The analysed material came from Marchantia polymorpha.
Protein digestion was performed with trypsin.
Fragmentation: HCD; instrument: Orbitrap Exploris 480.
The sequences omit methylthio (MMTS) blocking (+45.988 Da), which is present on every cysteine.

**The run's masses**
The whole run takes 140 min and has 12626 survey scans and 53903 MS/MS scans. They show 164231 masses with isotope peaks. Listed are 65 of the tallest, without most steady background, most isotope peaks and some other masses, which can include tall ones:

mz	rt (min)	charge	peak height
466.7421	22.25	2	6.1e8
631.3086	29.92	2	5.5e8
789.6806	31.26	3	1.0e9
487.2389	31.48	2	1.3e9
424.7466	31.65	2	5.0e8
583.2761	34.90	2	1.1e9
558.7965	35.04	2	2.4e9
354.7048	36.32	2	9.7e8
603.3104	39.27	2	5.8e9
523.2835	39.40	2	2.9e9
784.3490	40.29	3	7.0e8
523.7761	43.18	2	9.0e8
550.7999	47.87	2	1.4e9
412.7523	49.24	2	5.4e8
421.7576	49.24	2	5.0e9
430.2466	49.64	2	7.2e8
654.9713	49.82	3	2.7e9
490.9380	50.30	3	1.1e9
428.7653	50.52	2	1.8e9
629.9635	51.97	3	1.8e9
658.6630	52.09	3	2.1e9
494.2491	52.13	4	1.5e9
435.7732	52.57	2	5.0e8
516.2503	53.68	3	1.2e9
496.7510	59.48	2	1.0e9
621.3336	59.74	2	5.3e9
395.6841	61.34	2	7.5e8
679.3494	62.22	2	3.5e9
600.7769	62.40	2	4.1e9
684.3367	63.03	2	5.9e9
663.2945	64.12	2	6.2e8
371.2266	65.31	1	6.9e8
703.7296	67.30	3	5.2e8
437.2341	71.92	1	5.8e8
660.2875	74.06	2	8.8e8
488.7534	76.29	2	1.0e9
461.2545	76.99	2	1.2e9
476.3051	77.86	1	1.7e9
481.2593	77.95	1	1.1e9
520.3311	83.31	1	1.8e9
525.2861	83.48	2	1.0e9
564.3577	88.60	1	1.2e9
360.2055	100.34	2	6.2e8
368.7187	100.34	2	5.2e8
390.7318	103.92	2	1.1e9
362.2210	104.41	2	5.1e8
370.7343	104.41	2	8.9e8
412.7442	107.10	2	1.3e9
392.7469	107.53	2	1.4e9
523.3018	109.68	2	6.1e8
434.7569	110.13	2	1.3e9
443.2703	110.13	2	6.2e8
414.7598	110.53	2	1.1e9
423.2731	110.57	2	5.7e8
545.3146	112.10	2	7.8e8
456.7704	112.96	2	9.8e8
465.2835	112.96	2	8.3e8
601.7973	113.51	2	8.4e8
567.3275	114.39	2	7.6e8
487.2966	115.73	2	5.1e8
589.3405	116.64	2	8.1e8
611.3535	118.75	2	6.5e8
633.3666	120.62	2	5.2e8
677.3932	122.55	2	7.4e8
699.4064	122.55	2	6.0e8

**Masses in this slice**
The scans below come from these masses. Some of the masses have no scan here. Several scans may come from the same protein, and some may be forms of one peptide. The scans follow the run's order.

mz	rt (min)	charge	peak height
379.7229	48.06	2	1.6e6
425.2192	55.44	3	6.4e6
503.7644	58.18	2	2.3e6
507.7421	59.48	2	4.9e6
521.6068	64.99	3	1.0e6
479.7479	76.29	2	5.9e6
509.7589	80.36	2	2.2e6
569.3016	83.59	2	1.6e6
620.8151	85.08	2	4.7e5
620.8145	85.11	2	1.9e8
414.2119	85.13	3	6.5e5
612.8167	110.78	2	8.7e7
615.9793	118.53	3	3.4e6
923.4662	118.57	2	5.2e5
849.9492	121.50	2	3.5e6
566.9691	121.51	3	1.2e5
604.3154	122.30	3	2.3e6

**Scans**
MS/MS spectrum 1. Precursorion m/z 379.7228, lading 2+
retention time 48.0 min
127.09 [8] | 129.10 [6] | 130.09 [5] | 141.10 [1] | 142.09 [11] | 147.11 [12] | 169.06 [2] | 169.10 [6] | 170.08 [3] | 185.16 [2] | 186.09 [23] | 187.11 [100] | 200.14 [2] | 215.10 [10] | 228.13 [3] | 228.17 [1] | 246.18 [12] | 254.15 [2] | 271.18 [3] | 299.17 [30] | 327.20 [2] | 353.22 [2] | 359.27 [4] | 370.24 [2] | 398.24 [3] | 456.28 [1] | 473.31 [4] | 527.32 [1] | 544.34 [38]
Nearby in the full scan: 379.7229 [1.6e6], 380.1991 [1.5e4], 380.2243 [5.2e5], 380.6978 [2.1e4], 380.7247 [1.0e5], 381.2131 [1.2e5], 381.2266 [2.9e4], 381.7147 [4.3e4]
Top hit: DVANLVK (0.99)
Fragment ions: a2 at 187.11, y5 at 544.34, ANL internal at 299.17, AN internal at 186.09, y2 at 246.18, y1 at 147.11, b2 at 215.10, y1-18 at 129.10, y1-17 at 130.09, y4 at 473.31, y3 at 359.27, VANL internal at 398.24, NL internal at 228.13, NLV internal at 327.20, NL-28 internal at 200.14, y2-18 at 228.17, y4-17 at 456.28, y5-17 at 527.32

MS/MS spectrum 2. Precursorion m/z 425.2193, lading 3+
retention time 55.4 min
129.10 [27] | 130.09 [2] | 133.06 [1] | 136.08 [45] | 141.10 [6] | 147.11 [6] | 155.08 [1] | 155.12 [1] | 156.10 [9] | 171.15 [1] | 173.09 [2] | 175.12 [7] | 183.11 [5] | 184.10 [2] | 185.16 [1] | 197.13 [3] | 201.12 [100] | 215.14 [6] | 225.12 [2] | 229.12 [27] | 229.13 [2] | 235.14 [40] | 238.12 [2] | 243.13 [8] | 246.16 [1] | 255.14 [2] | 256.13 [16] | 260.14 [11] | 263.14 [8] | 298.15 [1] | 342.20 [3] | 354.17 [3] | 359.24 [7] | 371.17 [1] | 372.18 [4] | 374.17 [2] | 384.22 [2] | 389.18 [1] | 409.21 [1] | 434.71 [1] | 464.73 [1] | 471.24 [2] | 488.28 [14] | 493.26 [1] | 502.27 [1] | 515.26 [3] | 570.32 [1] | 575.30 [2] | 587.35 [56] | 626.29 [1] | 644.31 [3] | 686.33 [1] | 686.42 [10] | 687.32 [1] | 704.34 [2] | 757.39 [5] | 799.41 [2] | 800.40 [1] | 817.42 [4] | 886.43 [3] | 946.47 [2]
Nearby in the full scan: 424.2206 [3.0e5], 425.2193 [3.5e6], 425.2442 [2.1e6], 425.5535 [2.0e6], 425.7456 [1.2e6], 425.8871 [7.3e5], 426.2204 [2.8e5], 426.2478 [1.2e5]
Top hit: DIVELEM[Oxidation]KH[Oxidation]K (0.70)
Fragment ions: a2 at 201.12, b2 at 229.12, y1-18 at 129.10, y1 at 147.11, y6 at 817.42, ELE internal at 372.18, IVE internal at 342.20, ELE-18 internal at 354.17, VELE internal at 471.24, y5 at 704.34, y4 at 575.30, y1-17 at 130.09, y7 at 946.47, y6-18 at 799.41, y6-17 at 800.40, y6^2+ at 409.21, y7-18^2+ at 464.73, y5-18 at 686.33, y5-17 at 687.32

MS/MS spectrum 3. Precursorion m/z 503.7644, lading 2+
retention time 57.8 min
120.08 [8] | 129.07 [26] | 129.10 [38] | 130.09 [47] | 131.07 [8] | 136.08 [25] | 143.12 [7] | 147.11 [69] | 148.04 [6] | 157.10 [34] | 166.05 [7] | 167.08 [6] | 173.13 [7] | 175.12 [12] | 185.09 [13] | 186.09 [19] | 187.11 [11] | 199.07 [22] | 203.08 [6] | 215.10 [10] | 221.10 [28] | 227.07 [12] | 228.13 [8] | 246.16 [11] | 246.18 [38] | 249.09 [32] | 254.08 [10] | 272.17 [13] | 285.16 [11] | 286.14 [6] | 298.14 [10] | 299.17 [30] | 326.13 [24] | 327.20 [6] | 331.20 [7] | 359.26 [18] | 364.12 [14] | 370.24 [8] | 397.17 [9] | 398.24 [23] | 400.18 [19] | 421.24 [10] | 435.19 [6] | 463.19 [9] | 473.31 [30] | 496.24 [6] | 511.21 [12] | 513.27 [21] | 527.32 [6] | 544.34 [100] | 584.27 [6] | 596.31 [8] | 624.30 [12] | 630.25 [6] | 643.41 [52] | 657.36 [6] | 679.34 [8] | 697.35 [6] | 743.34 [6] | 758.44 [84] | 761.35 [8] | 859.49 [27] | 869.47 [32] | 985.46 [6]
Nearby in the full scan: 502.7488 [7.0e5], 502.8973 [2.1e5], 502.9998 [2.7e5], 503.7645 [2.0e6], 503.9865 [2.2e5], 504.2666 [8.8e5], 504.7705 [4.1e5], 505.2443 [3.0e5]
Compared with scan 1, the neutral mass is about 248.08 Da heavier. Recurring here: scan 1's y1, y2, y3, y4 and y5. Moved by the same mass: that scan's b2 to 463.19 (b4 here).
Top hit: M[Oxidation]TDVANLVK (0.99)
Fragment ions: y5 at 544.34, y7 at 758.44, y1 at 147.11, y6 at 643.41, y1-17 at 130.09, y2 at 246.18, y1-18 at 129.10, b2 at 249.09, y4 at 473.31, ANL internal at 299.17, a2 at 221.10, y8 at 859.49, VANL internal at 398.24, DVAN internal at 400.18, AN internal at 186.09, y3 at 359.26, b3 at 364.12, b2-64 at 185.09, DV-28 internal at 187.11, VAN internal at 285.16, y8-18^2+ at 421.24, DV internal at 215.10, b4 at 463.19, NL internal at 228.13, b7 at 761.35, DVA internal at 286.14, b7-18 at 743.34, NLV internal at 327.20, y5-17 at 527.32, b6-64 at 584.27, b7-64 at 697.35, b6-18 at 630.25, a4 at 435.19

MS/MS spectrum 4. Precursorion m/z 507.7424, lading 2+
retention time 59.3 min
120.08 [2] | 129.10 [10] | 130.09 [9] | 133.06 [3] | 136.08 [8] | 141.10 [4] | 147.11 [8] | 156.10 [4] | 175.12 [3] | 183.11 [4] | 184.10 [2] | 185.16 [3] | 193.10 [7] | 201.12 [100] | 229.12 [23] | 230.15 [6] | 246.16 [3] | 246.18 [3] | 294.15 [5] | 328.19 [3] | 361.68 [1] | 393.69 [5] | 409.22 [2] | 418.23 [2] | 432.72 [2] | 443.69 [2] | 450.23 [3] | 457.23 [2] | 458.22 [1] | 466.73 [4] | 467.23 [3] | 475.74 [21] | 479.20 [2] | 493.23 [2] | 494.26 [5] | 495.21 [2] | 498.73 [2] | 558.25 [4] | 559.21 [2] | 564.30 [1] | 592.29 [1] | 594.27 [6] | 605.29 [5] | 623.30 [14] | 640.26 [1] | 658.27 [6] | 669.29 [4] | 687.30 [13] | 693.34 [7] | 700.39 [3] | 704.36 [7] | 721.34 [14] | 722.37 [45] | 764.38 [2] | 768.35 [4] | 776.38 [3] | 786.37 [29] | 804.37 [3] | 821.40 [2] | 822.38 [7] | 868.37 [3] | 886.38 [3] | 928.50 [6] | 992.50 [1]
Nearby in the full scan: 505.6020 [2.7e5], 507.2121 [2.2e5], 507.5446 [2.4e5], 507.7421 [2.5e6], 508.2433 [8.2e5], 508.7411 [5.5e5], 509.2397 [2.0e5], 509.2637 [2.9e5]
Top hit: DIVELEM[Oxidation]K and a sodium ion in place of a proton (+21.982 Da), position not fixed by the fragments (0.90)
Fragment ions: a2 at 201.12, y6-64 at 722.37, y6 at 786.37, b2 at 229.12, precursor-64^2+ at 475.74, y5-64 at 623.30, b6 at 721.34, y5 at 687.30, y1-18 at 129.10, y1-17 at 130.09, y1 at 147.11, a6 at 693.34, y2-64 at 230.15, y4-64 at 494.26, y2 at 294.15, y6^2+ at 393.69, y6-18 at 768.35, y4 at 558.25, y5-18 at 669.29, y7^2+ at 450.23, b7-64 at 804.37, b3 at 328.19, b7 at 868.37, b4 at 457.23, y7-64^2+ at 418.23, precursor-18^2+ at 498.73, VELE[Cation:Na] internal at 493.23

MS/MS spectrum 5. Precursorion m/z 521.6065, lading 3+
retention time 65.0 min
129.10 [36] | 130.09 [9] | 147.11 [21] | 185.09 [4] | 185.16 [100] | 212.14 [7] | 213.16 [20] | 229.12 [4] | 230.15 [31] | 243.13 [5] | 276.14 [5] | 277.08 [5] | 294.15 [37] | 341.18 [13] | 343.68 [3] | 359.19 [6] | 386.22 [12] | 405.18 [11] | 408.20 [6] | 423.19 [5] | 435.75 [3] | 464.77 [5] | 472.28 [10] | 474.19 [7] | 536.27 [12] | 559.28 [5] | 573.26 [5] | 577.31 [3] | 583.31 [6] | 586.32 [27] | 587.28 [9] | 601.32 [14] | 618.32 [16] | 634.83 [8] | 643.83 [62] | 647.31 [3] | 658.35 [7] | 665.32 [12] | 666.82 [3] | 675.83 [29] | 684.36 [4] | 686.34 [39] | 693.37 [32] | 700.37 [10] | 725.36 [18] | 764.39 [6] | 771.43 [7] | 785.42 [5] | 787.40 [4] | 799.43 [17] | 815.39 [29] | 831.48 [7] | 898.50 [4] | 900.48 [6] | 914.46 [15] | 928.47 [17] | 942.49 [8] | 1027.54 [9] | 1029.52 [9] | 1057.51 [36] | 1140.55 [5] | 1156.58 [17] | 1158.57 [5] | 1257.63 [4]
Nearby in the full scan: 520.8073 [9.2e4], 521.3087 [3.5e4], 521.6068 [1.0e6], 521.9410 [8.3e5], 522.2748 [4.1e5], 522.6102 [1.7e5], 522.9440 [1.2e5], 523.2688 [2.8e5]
Top hit: LVDSRDIVELEM[Oxidation]K (0.99)
Fragment ions: a2 at 185.16, y11-64^2+ at 643.83, b6 at 686.34, y2 at 294.15, y1-18 at 129.10, y12-64^2+ at 693.37, y2-64 at 230.15, y11^2+ at 675.83, y10-64^2+ at 586.32, y1 at 147.11, b2 at 213.16, y12^2+ at 725.36, b7 at 799.43, y10^2+ at 618.32, y5-64 at 601.32, y4 at 536.27, y5 at 665.32, y3-18 at 405.18, y4-64 at 472.28, y1-17 at 130.09, b9 at 1027.54, DSRD internal at 474.19, a7 at 771.43, a6 at 658.35, y6 at 764.39, y3-64 at 359.19, y2-18 at 276.14, y3 at 423.19, EL internal at 243.13, EM[Oxidation] internal at 277.08, DI internal at 229.12, b8 at 898.50, y5-18 at 647.31, y11-18^2+ at 666.82, b6^2+ at 343.68

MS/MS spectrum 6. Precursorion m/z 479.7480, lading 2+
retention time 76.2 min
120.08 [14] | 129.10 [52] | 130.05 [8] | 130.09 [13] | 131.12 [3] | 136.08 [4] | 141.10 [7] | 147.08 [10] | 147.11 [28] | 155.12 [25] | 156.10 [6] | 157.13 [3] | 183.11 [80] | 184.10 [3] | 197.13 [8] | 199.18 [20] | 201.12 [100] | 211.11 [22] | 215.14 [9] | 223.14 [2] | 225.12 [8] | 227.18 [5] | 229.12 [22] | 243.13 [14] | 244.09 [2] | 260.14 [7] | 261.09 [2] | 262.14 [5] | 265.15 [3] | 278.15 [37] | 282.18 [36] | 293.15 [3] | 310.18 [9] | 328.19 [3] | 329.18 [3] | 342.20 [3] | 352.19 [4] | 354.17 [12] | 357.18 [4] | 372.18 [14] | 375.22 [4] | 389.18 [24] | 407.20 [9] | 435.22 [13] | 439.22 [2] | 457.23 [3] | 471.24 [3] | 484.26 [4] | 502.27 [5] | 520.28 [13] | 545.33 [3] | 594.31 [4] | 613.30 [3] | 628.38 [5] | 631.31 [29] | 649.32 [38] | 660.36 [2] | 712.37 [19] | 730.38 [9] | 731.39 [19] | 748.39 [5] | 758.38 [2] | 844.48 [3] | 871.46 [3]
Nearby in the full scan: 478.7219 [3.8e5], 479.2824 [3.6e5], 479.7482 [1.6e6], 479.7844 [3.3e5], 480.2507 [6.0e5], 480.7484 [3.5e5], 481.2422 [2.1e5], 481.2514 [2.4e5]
Top hit: D[Dehydrated]IVELEMK (0.45); or DIVE[Dehydrated]LEMK (0.30); or DIVELE[Dehydrated]MK (0.10)
Positional isomers that this scan does not fully resolve.
Fragment ions under the best match: VE-28 internal at 201.12, a2 at 183.11, y1-18 at 129.10, y5 at 649.32, y2 at 278.15, a3 at 282.18, y5-18 at 631.31, y1 at 147.11, y3-18 at 389.18, VE internal at 229.12, b2 at 211.11, ELE internal at 372.18, EL internal at 243.13, y1-17 at 130.09, y4 at 520.28, ELE-18 internal at 354.17, b3 at 310.18, y3 at 407.20, EL-28 internal at 215.14, y6-18 at 730.38, EL-18 internal at 225.12, y2-18 at 260.14, y6 at 748.39, y4-18 at 502.27, VELE internal at 471.24, IVE internal at 342.20, b4 at 439.22, EM internal at 261.09

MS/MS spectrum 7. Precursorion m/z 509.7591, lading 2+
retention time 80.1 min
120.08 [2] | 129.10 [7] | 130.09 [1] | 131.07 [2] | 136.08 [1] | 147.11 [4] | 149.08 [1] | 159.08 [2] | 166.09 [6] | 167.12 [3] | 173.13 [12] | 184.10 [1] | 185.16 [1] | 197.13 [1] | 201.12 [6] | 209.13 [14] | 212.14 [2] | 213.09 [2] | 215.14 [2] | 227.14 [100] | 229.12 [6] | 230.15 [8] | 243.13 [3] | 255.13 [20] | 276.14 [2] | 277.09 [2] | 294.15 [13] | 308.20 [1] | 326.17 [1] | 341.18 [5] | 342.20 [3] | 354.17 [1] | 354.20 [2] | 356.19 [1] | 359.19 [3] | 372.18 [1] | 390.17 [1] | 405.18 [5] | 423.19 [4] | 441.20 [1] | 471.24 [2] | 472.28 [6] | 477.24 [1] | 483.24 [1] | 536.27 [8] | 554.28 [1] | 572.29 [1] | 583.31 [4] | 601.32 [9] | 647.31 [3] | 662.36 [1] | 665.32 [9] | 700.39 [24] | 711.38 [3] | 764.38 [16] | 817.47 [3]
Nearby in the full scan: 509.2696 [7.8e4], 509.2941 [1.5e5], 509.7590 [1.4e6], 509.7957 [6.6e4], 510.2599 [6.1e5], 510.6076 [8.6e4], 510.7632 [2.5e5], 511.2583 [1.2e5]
Relative to scan 5, the neutral mass is about 544.29 Da lighter. Shared peaks include that scan's y1, y2, y3, y4, y5 and y6. Moved by the same mass: that scan's b7 to 255.13 (b2 here), b8 to 354.20 (b3 here), b9 to 483.24 (b4 here).
Top hit: [Delta:H(2)C(2)]-DIVELEM[Oxidation]K (0.85)
Fragment ions: a2 at 227.14, y6-64 at 700.39, b2 at 255.13, y6 at 764.38, y2 at 294.15, y5 at 665.32, y5-64 at 601.32, y4 at 536.27, y2-64 at 230.15, y1-18 at 129.10, VE internal at 229.12, VE-28 internal at 201.12, y4-64 at 472.28, y3-18 at 405.18, y3 at 423.19, y1 at 147.11, IVE internal at 342.20, EL internal at 243.13, y3-64 at 359.19, y5-18 at 647.31, VELE internal at 471.24, EM[Oxidation] internal at 277.09, y2-18 at 276.14, EL-28 internal at 215.14, b3 at 354.20, ELE internal at 372.18, y1-17 at 130.09, ELE-18 internal at 354.17, b4 at 483.24, LEM[Oxidation] internal at 390.17

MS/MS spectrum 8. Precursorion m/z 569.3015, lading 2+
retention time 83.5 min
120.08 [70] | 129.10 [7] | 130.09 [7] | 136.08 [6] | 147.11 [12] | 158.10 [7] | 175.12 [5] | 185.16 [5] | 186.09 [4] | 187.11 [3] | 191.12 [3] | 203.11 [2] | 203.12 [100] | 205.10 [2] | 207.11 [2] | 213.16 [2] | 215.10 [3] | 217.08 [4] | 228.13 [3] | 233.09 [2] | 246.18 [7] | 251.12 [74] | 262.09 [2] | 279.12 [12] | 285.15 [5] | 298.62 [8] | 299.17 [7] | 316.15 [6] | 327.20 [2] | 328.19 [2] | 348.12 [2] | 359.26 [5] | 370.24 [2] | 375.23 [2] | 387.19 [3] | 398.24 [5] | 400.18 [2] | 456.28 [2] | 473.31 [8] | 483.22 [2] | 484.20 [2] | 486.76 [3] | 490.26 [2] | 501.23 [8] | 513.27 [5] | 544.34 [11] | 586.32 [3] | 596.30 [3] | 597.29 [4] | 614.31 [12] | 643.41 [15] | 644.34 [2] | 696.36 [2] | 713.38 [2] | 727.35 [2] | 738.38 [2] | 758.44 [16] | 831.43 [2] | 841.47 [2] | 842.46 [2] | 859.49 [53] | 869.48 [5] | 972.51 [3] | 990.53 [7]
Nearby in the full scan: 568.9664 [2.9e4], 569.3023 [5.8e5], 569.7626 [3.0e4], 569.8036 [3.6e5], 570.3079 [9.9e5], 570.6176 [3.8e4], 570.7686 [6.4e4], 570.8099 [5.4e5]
Against scan 1, the neutral mass is about 379.16 Da heavier. The peaks in common include that scan's y1, y2, y3, y4 and y5.
Top hit: FMTDVANLVK (0.99)
Fragment ions: a2 at 251.12, imm F at 120.08, y8 at 859.49, y7 at 758.44, y6 at 643.41, y1 at 147.11, b2 at 279.12, y5 at 544.34, y4 at 473.31, y1-17 at 130.09, ANL internal at 299.17, y9 at 990.53, y1-18 at 129.10, y2 at 246.18, TDV internal at 316.15, VANL internal at 398.24, LV-28 internal at 185.16, y3 at 359.26, VAN internal at 285.15, TD internal at 217.08, AN internal at 186.09, NL internal at 228.13, DV internal at 215.10, y9-18 at 972.51, y9-18^2+ at 486.76, TDVA internal at 387.19, DV-28 internal at 187.11, NLV internal at 327.20, DVAN internal at 400.18, y8-18 at 841.47, MT-28 internal at 205.10, LV internal at 213.16, MT internal at 233.09, y4-17 at 456.28, MTD internal at 348.12, y8-17 at 842.46

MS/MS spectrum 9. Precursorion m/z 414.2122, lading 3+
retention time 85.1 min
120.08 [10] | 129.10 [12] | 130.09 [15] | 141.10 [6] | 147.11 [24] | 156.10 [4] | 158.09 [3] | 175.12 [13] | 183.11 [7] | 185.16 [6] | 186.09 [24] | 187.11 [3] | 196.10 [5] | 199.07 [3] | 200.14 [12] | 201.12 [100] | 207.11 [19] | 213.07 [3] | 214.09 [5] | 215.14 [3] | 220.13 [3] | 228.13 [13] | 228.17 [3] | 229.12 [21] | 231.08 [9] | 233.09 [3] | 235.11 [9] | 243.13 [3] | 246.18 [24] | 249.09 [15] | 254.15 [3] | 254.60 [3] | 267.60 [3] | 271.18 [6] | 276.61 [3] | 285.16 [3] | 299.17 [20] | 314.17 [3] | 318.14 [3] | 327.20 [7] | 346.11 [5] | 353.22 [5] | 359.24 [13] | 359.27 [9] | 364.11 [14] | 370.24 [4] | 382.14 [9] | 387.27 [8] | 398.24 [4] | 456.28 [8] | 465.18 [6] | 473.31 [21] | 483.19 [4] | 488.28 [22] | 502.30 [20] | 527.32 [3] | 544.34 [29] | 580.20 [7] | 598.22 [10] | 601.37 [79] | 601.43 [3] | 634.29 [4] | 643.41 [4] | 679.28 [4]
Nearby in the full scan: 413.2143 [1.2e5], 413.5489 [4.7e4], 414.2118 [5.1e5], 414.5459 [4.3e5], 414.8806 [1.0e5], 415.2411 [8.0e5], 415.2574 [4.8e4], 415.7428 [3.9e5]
Compared with scan 3, this peptide measures about 234.10 Da heavier. Recurring here: scan 3's y1, y2, y3, y4, y5 and y6. Shifted by that mass: scan 3's b2 to 483.19 (b4 here), b3 to 598.22 (b5 here).
Top hit: SFM[Oxidation]TDVANLVK (0.99)
Fragment ions: y5 at 544.34, y2 at 246.18, y1 at 147.11, y4 at 473.31, ANL internal at 299.17, a2 at 207.11, y1-17 at 130.09, M[Oxidation]TD internal at 364.11, y1-18 at 129.10, imm F at 120.08, b5 at 598.22, b3 at 382.14, b2 at 235.11, y3 at 359.27, y4-17 at 456.28, b5-18 at 580.20, NLV internal at 327.20, b4-18 at 465.18, M[Oxidation]TD-18 internal at 346.11, y6 at 643.41, VANL internal at 398.24, b4 at 483.19, b6-18 at 679.28, y2-18 at 228.17, b3-64 at 318.14, VAN internal at 285.16, y5-17 at 527.32

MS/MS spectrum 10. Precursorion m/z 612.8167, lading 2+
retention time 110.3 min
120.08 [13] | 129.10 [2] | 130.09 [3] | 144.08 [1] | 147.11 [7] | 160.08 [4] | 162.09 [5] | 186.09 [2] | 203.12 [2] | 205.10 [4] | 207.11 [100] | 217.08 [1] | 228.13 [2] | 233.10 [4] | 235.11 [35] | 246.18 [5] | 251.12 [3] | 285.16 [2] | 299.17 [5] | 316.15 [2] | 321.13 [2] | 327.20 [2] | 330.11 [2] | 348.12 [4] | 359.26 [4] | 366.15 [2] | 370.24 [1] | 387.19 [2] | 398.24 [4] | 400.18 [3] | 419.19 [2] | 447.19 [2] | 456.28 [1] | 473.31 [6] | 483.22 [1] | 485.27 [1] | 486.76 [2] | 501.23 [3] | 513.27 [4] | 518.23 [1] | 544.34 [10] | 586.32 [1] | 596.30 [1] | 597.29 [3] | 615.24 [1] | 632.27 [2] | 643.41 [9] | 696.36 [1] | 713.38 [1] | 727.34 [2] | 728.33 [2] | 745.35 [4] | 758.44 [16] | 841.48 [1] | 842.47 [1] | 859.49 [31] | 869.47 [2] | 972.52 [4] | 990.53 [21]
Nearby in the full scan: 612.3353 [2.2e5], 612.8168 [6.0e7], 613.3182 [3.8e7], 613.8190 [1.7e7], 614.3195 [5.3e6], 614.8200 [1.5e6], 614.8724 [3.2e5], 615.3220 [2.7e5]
Against scan 9, the neutral mass is about 16.00 Da lighter. Recurring here: that scan's b2, y1, y2, y3, y4, y5 and y6. Shifted by that mass: scan 9's b3 to 366.15.
Top hit: SFMTDVANLVK (0.99)
Fragment ions: a2 at 207.11, b2 at 235.11, y8 at 859.49, y9 at 990.53, y7 at 758.44, imm F at 120.08, y5 at 544.34, y6 at 643.41, y1 at 147.11, y4 at 473.31, y2 at 246.18, ANL internal at 299.17, MT internal at 233.10, y3 at 359.26, MT-28 internal at 205.10, VANL internal at 398.24, MTD internal at 348.12, y9-18 at 972.52, y1-17 at 130.09, DVAN internal at 400.18, TDV internal at 316.15, VAN internal at 285.16, b3 at 366.15, NL internal at 228.13, y1-18 at 129.10, y9-18^2+ at 486.76, AN internal at 186.09, MTDV internal at 447.19, NLV internal at 327.20, TDVA internal at 387.19, MTD-18 internal at 330.11, y4-17 at 456.28, y8-18 at 841.48, TD internal at 217.08, y8-17 at 842.47

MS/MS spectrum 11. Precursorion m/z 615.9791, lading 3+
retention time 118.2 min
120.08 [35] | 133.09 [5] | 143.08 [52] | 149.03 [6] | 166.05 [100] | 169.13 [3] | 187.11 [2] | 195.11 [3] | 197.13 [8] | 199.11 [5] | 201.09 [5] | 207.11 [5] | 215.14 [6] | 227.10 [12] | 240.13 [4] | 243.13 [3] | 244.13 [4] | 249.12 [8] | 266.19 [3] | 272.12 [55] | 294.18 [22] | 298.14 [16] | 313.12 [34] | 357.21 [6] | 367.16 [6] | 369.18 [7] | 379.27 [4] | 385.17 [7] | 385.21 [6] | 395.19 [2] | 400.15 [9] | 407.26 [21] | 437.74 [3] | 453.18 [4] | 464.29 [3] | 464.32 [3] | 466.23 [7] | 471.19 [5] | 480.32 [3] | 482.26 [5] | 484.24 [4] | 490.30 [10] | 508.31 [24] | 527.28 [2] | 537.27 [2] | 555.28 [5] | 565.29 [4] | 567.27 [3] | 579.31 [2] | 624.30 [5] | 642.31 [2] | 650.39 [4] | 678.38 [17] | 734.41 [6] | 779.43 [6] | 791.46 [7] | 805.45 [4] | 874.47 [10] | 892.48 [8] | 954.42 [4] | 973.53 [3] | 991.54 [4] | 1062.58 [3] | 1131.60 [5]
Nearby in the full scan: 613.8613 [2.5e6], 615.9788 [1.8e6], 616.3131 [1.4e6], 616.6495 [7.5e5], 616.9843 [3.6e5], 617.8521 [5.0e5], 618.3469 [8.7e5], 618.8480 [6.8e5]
Top hit: AAEIPPVLTPEASVASFM[Oxidation] (0.99)
Fragment ions: y1 at 166.05, b3 at 272.12, b2 at 143.08, imm F at 120.08, y2 at 313.12, PPVLT internal at 508.31, PPV internal at 294.18, IPPV internal at 407.26, b7 at 678.38, PEA internal at 298.14, PE internal at 227.10, y3 at 400.15, y2-64 at 249.12, PV internal at 197.13, b8 at 791.46, PEAS internal at 385.17, a4 at 357.21, LT internal at 215.14, b4 at 385.21, y4 at 471.19, TP internal at 199.11, AE internal at 201.09, PEASVA internal at 555.28, b5 at 482.26, y9 at 954.42, a3 at 244.13, PEASV internal at 484.24, a7 at 650.39, y4-18 at 453.18, PP internal at 195.11, PV-28 internal at 169.13, EI internal at 243.13, SV internal at 187.11, b6 at 579.31

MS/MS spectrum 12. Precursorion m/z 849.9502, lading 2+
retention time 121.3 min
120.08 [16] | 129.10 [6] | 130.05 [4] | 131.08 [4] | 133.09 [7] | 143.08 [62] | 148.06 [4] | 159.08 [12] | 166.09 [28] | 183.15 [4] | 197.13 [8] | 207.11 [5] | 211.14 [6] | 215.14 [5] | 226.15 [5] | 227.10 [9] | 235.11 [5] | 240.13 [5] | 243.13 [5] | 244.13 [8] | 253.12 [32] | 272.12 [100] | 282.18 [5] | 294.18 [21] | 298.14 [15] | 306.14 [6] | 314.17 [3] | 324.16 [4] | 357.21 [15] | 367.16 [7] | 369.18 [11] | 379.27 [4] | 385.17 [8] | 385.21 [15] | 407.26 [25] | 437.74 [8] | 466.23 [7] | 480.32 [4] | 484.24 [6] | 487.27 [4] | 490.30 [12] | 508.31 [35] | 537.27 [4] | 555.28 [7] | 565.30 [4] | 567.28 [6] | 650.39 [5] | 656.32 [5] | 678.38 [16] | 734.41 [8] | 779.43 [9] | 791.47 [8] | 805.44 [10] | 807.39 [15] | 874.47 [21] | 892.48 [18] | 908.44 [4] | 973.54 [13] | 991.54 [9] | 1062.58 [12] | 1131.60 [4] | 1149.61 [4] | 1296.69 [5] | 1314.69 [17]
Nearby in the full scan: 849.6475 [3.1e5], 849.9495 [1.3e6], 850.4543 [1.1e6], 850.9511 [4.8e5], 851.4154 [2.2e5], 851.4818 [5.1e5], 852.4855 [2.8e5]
Against scan 11, this peptide measures about 147.03 Da lighter. Shared peaks include scan 11's b2, b3, b4, b7 and b8. Moved by the same mass: that scan's y2 to 166.09 (y1 here), y3 to 253.12 (y2 here), y4 to 324.16 (y3 here), y9 to 807.39 (y8 here).
Top hit: AAEIPPVLTPEASVASF (0.99)
Fragment ions: b3 at 272.12, b2 at 143.08, PPVLT internal at 508.31, y2 at 253.12, y1 at 166.09, IPPV internal at 407.26, PPV internal at 294.18, y13 at 1314.69, b7 at 678.38, imm F at 120.08, y8 at 807.39, PEA internal at 298.14, a4 at 357.21, b4 at 385.21, AS internal at 159.08, PE internal at 227.10, b8 at 791.47, a3 at 244.13, PV internal at 197.13, PEAS internal at 385.17, PEASVA internal at 555.28, PEASV internal at 484.24, IP internal at 211.14, y3-18 at 306.14, y2-18 at 235.11, y13-18 at 1296.69, EI internal at 243.13, a7 at 650.39, LT internal at 215.14, y3 at 324.16, AS-28 internal at 131.08, y9 at 908.44, IP-28 internal at 183.15, AEI internal at 314.17

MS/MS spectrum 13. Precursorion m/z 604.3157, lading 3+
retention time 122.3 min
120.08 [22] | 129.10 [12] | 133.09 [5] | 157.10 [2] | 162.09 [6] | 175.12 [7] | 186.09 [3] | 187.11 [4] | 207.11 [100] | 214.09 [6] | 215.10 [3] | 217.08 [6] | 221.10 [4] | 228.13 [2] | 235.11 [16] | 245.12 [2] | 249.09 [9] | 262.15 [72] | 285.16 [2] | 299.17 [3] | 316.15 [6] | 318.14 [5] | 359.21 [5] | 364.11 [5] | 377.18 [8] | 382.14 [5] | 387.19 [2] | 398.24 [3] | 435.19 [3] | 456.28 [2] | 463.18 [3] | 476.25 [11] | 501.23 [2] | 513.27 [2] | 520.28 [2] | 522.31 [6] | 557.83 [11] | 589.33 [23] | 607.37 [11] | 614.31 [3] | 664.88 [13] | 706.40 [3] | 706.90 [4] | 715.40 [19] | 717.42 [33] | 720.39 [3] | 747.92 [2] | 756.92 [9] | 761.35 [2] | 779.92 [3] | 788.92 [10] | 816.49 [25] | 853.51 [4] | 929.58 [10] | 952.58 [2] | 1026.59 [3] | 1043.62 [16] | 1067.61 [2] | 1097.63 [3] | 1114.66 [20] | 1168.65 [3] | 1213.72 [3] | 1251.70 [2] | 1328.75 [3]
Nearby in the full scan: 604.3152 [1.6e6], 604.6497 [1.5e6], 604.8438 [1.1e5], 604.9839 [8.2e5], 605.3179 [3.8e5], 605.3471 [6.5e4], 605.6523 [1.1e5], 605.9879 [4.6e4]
Against scan 9, this peptide measures about 570.31 Da heavier. Shared peaks include that scan's b2 and b3. Moved by the same mass: that scan's y1 to 717.42 (y6 here), y2 to 816.49 (y7 here), y3 to 929.58 (y8 here), y4 to 1043.62 (y9 here), y5 to 1114.66 (y10 here).
Top hit: SFM[Oxidation]TDVANLVKLVDSR (0.99)
Fragment ions: a2 at 207.11, y2 at 262.15, y6 at 717.42, y7 at 816.49, y5 at 589.33, imm F at 120.08, y10 at 1114.66, y13^2+ at 715.40, b2 at 235.11, y9 at 1043.62, y12^2+ at 664.88, y10^2+ at 557.83, y11^2+ at 607.37, y4 at 476.25, y8 at 929.58, y14^2+ at 788.92, M[Oxidation]T internal at 249.09, y14-64^2+ at 756.92, y3 at 377.18, y1 at 175.12, TD internal at 217.08, TDV internal at 316.15, y9^2+ at 522.31, b3 at 382.14, b3-64 at 318.14, y6^2+ at 359.21, M[Oxidation]TD internal at 364.11, DV-28 internal at 187.11, y13-18^2+ isotope at 706.90, M[Oxidation]T-28 internal at 221.10, y9-17 at 1026.59, AN internal at 186.09, DV internal at 215.10, y12 at 1328.75, y10-17 at 1097.63, y11 at 1213.72, y13-18^2+ at 706.40, M[Oxidation]TDV internal at 463.18, ANL internal at 299.17, VANL internal at 398.24, y14-18^2+ at 779.92, VAN internal at 285.16, y2-17 at 245.12, KLVD internal at 456.28, TDVA internal at 387.19, NL internal at 228.13

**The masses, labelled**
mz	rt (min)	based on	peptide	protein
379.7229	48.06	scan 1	DVANLVK	Biotin carboxyl carrier protein of acetyl-CoA carboxylase (A0A176VKB0)
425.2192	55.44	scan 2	DIVELEM[Oxidation]KH[Oxidation]K (uncertain)	Biotin carboxyl carrier protein of acetyl-CoA carboxylase (A0A176VKB0), if the peptide is right
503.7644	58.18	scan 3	M[Oxidation]TDVANLVK	Biotin carboxyl carrier protein of acetyl-CoA carboxylase (A0A176VKB0)
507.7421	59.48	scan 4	DIVELEM[Oxidation]K, carrying a sodium ion in place of a proton (+21.982 Da) at an undetermined site	Biotin carboxyl carrier protein of acetyl-CoA carboxylase (A0A176VKB0)
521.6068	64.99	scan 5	LVDSRDIVELEM[Oxidation]K	Biotin carboxyl carrier protein of acetyl-CoA carboxylase (A0A176VKB0)
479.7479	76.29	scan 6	D[Dehydrated]IVELEMK (site uncertain)	Biotin carboxyl carrier protein of acetyl-CoA carboxylase (A0A176VKB0)
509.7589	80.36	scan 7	[Delta:H(2)C(2)]-DIVELEM[Oxidation]K	Biotin carboxyl carrier protein of acetyl-CoA carboxylase (A0A176VKB0)
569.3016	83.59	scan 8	FMTDVANLVK	Biotin carboxyl carrier protein of acetyl-CoA carboxylase (A0A176VKB0)
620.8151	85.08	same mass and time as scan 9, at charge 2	SFM[Oxidation]TDVANLVK	Biotin carboxyl carrier protein of acetyl-CoA carboxylase (A0A176VKB0)
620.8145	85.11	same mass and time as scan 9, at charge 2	SFM[Oxidation]TDVANLVK	Biotin carboxyl carrier protein of acetyl-CoA carboxylase (A0A176VKB0)
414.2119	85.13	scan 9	SFM[Oxidation]TDVANLVK	Biotin carboxyl carrier protein of acetyl-CoA carboxylase (A0A176VKB0)
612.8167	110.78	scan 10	SFMTDVANLVK	Biotin carboxyl carrier protein of acetyl-CoA carboxylase (A0A176VKB0)
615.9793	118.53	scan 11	AAEIPPVLTPEASVASFM[Oxidation]	Biotin carboxyl carrier protein of acetyl-CoA carboxylase (A0A176VKB0)
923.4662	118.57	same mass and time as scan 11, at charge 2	AAEIPPVLTPEASVASFM[Oxidation]	Biotin carboxyl carrier protein of acetyl-CoA carboxylase (A0A176VKB0)
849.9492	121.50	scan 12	AAEIPPVLTPEASVASF	Biotin carboxyl carrier protein of acetyl-CoA carboxylase (A0A176VKB0)
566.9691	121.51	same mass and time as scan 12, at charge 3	AAEIPPVLTPEASVASF	Biotin carboxyl carrier protein of acetyl-CoA carboxylase (A0A176VKB0)
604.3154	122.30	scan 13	SFM[Oxidation]TDVANLVKLVDSR	Biotin carboxyl carrier protein of acetyl-CoA carboxylase (A0A176VKB0)

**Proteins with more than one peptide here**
- Scans 1, 3, 4, 5, 6, 7, 8, 9, 10, 11, 12 and 13: 9 peptides of Biotin carboxyl carrier protein of acetyl-CoA carboxylase (AXG93_3932s1090, A0A176VKB0). These scans cover residues 86-124 of its 275 residues. Scan 2 may belong here too.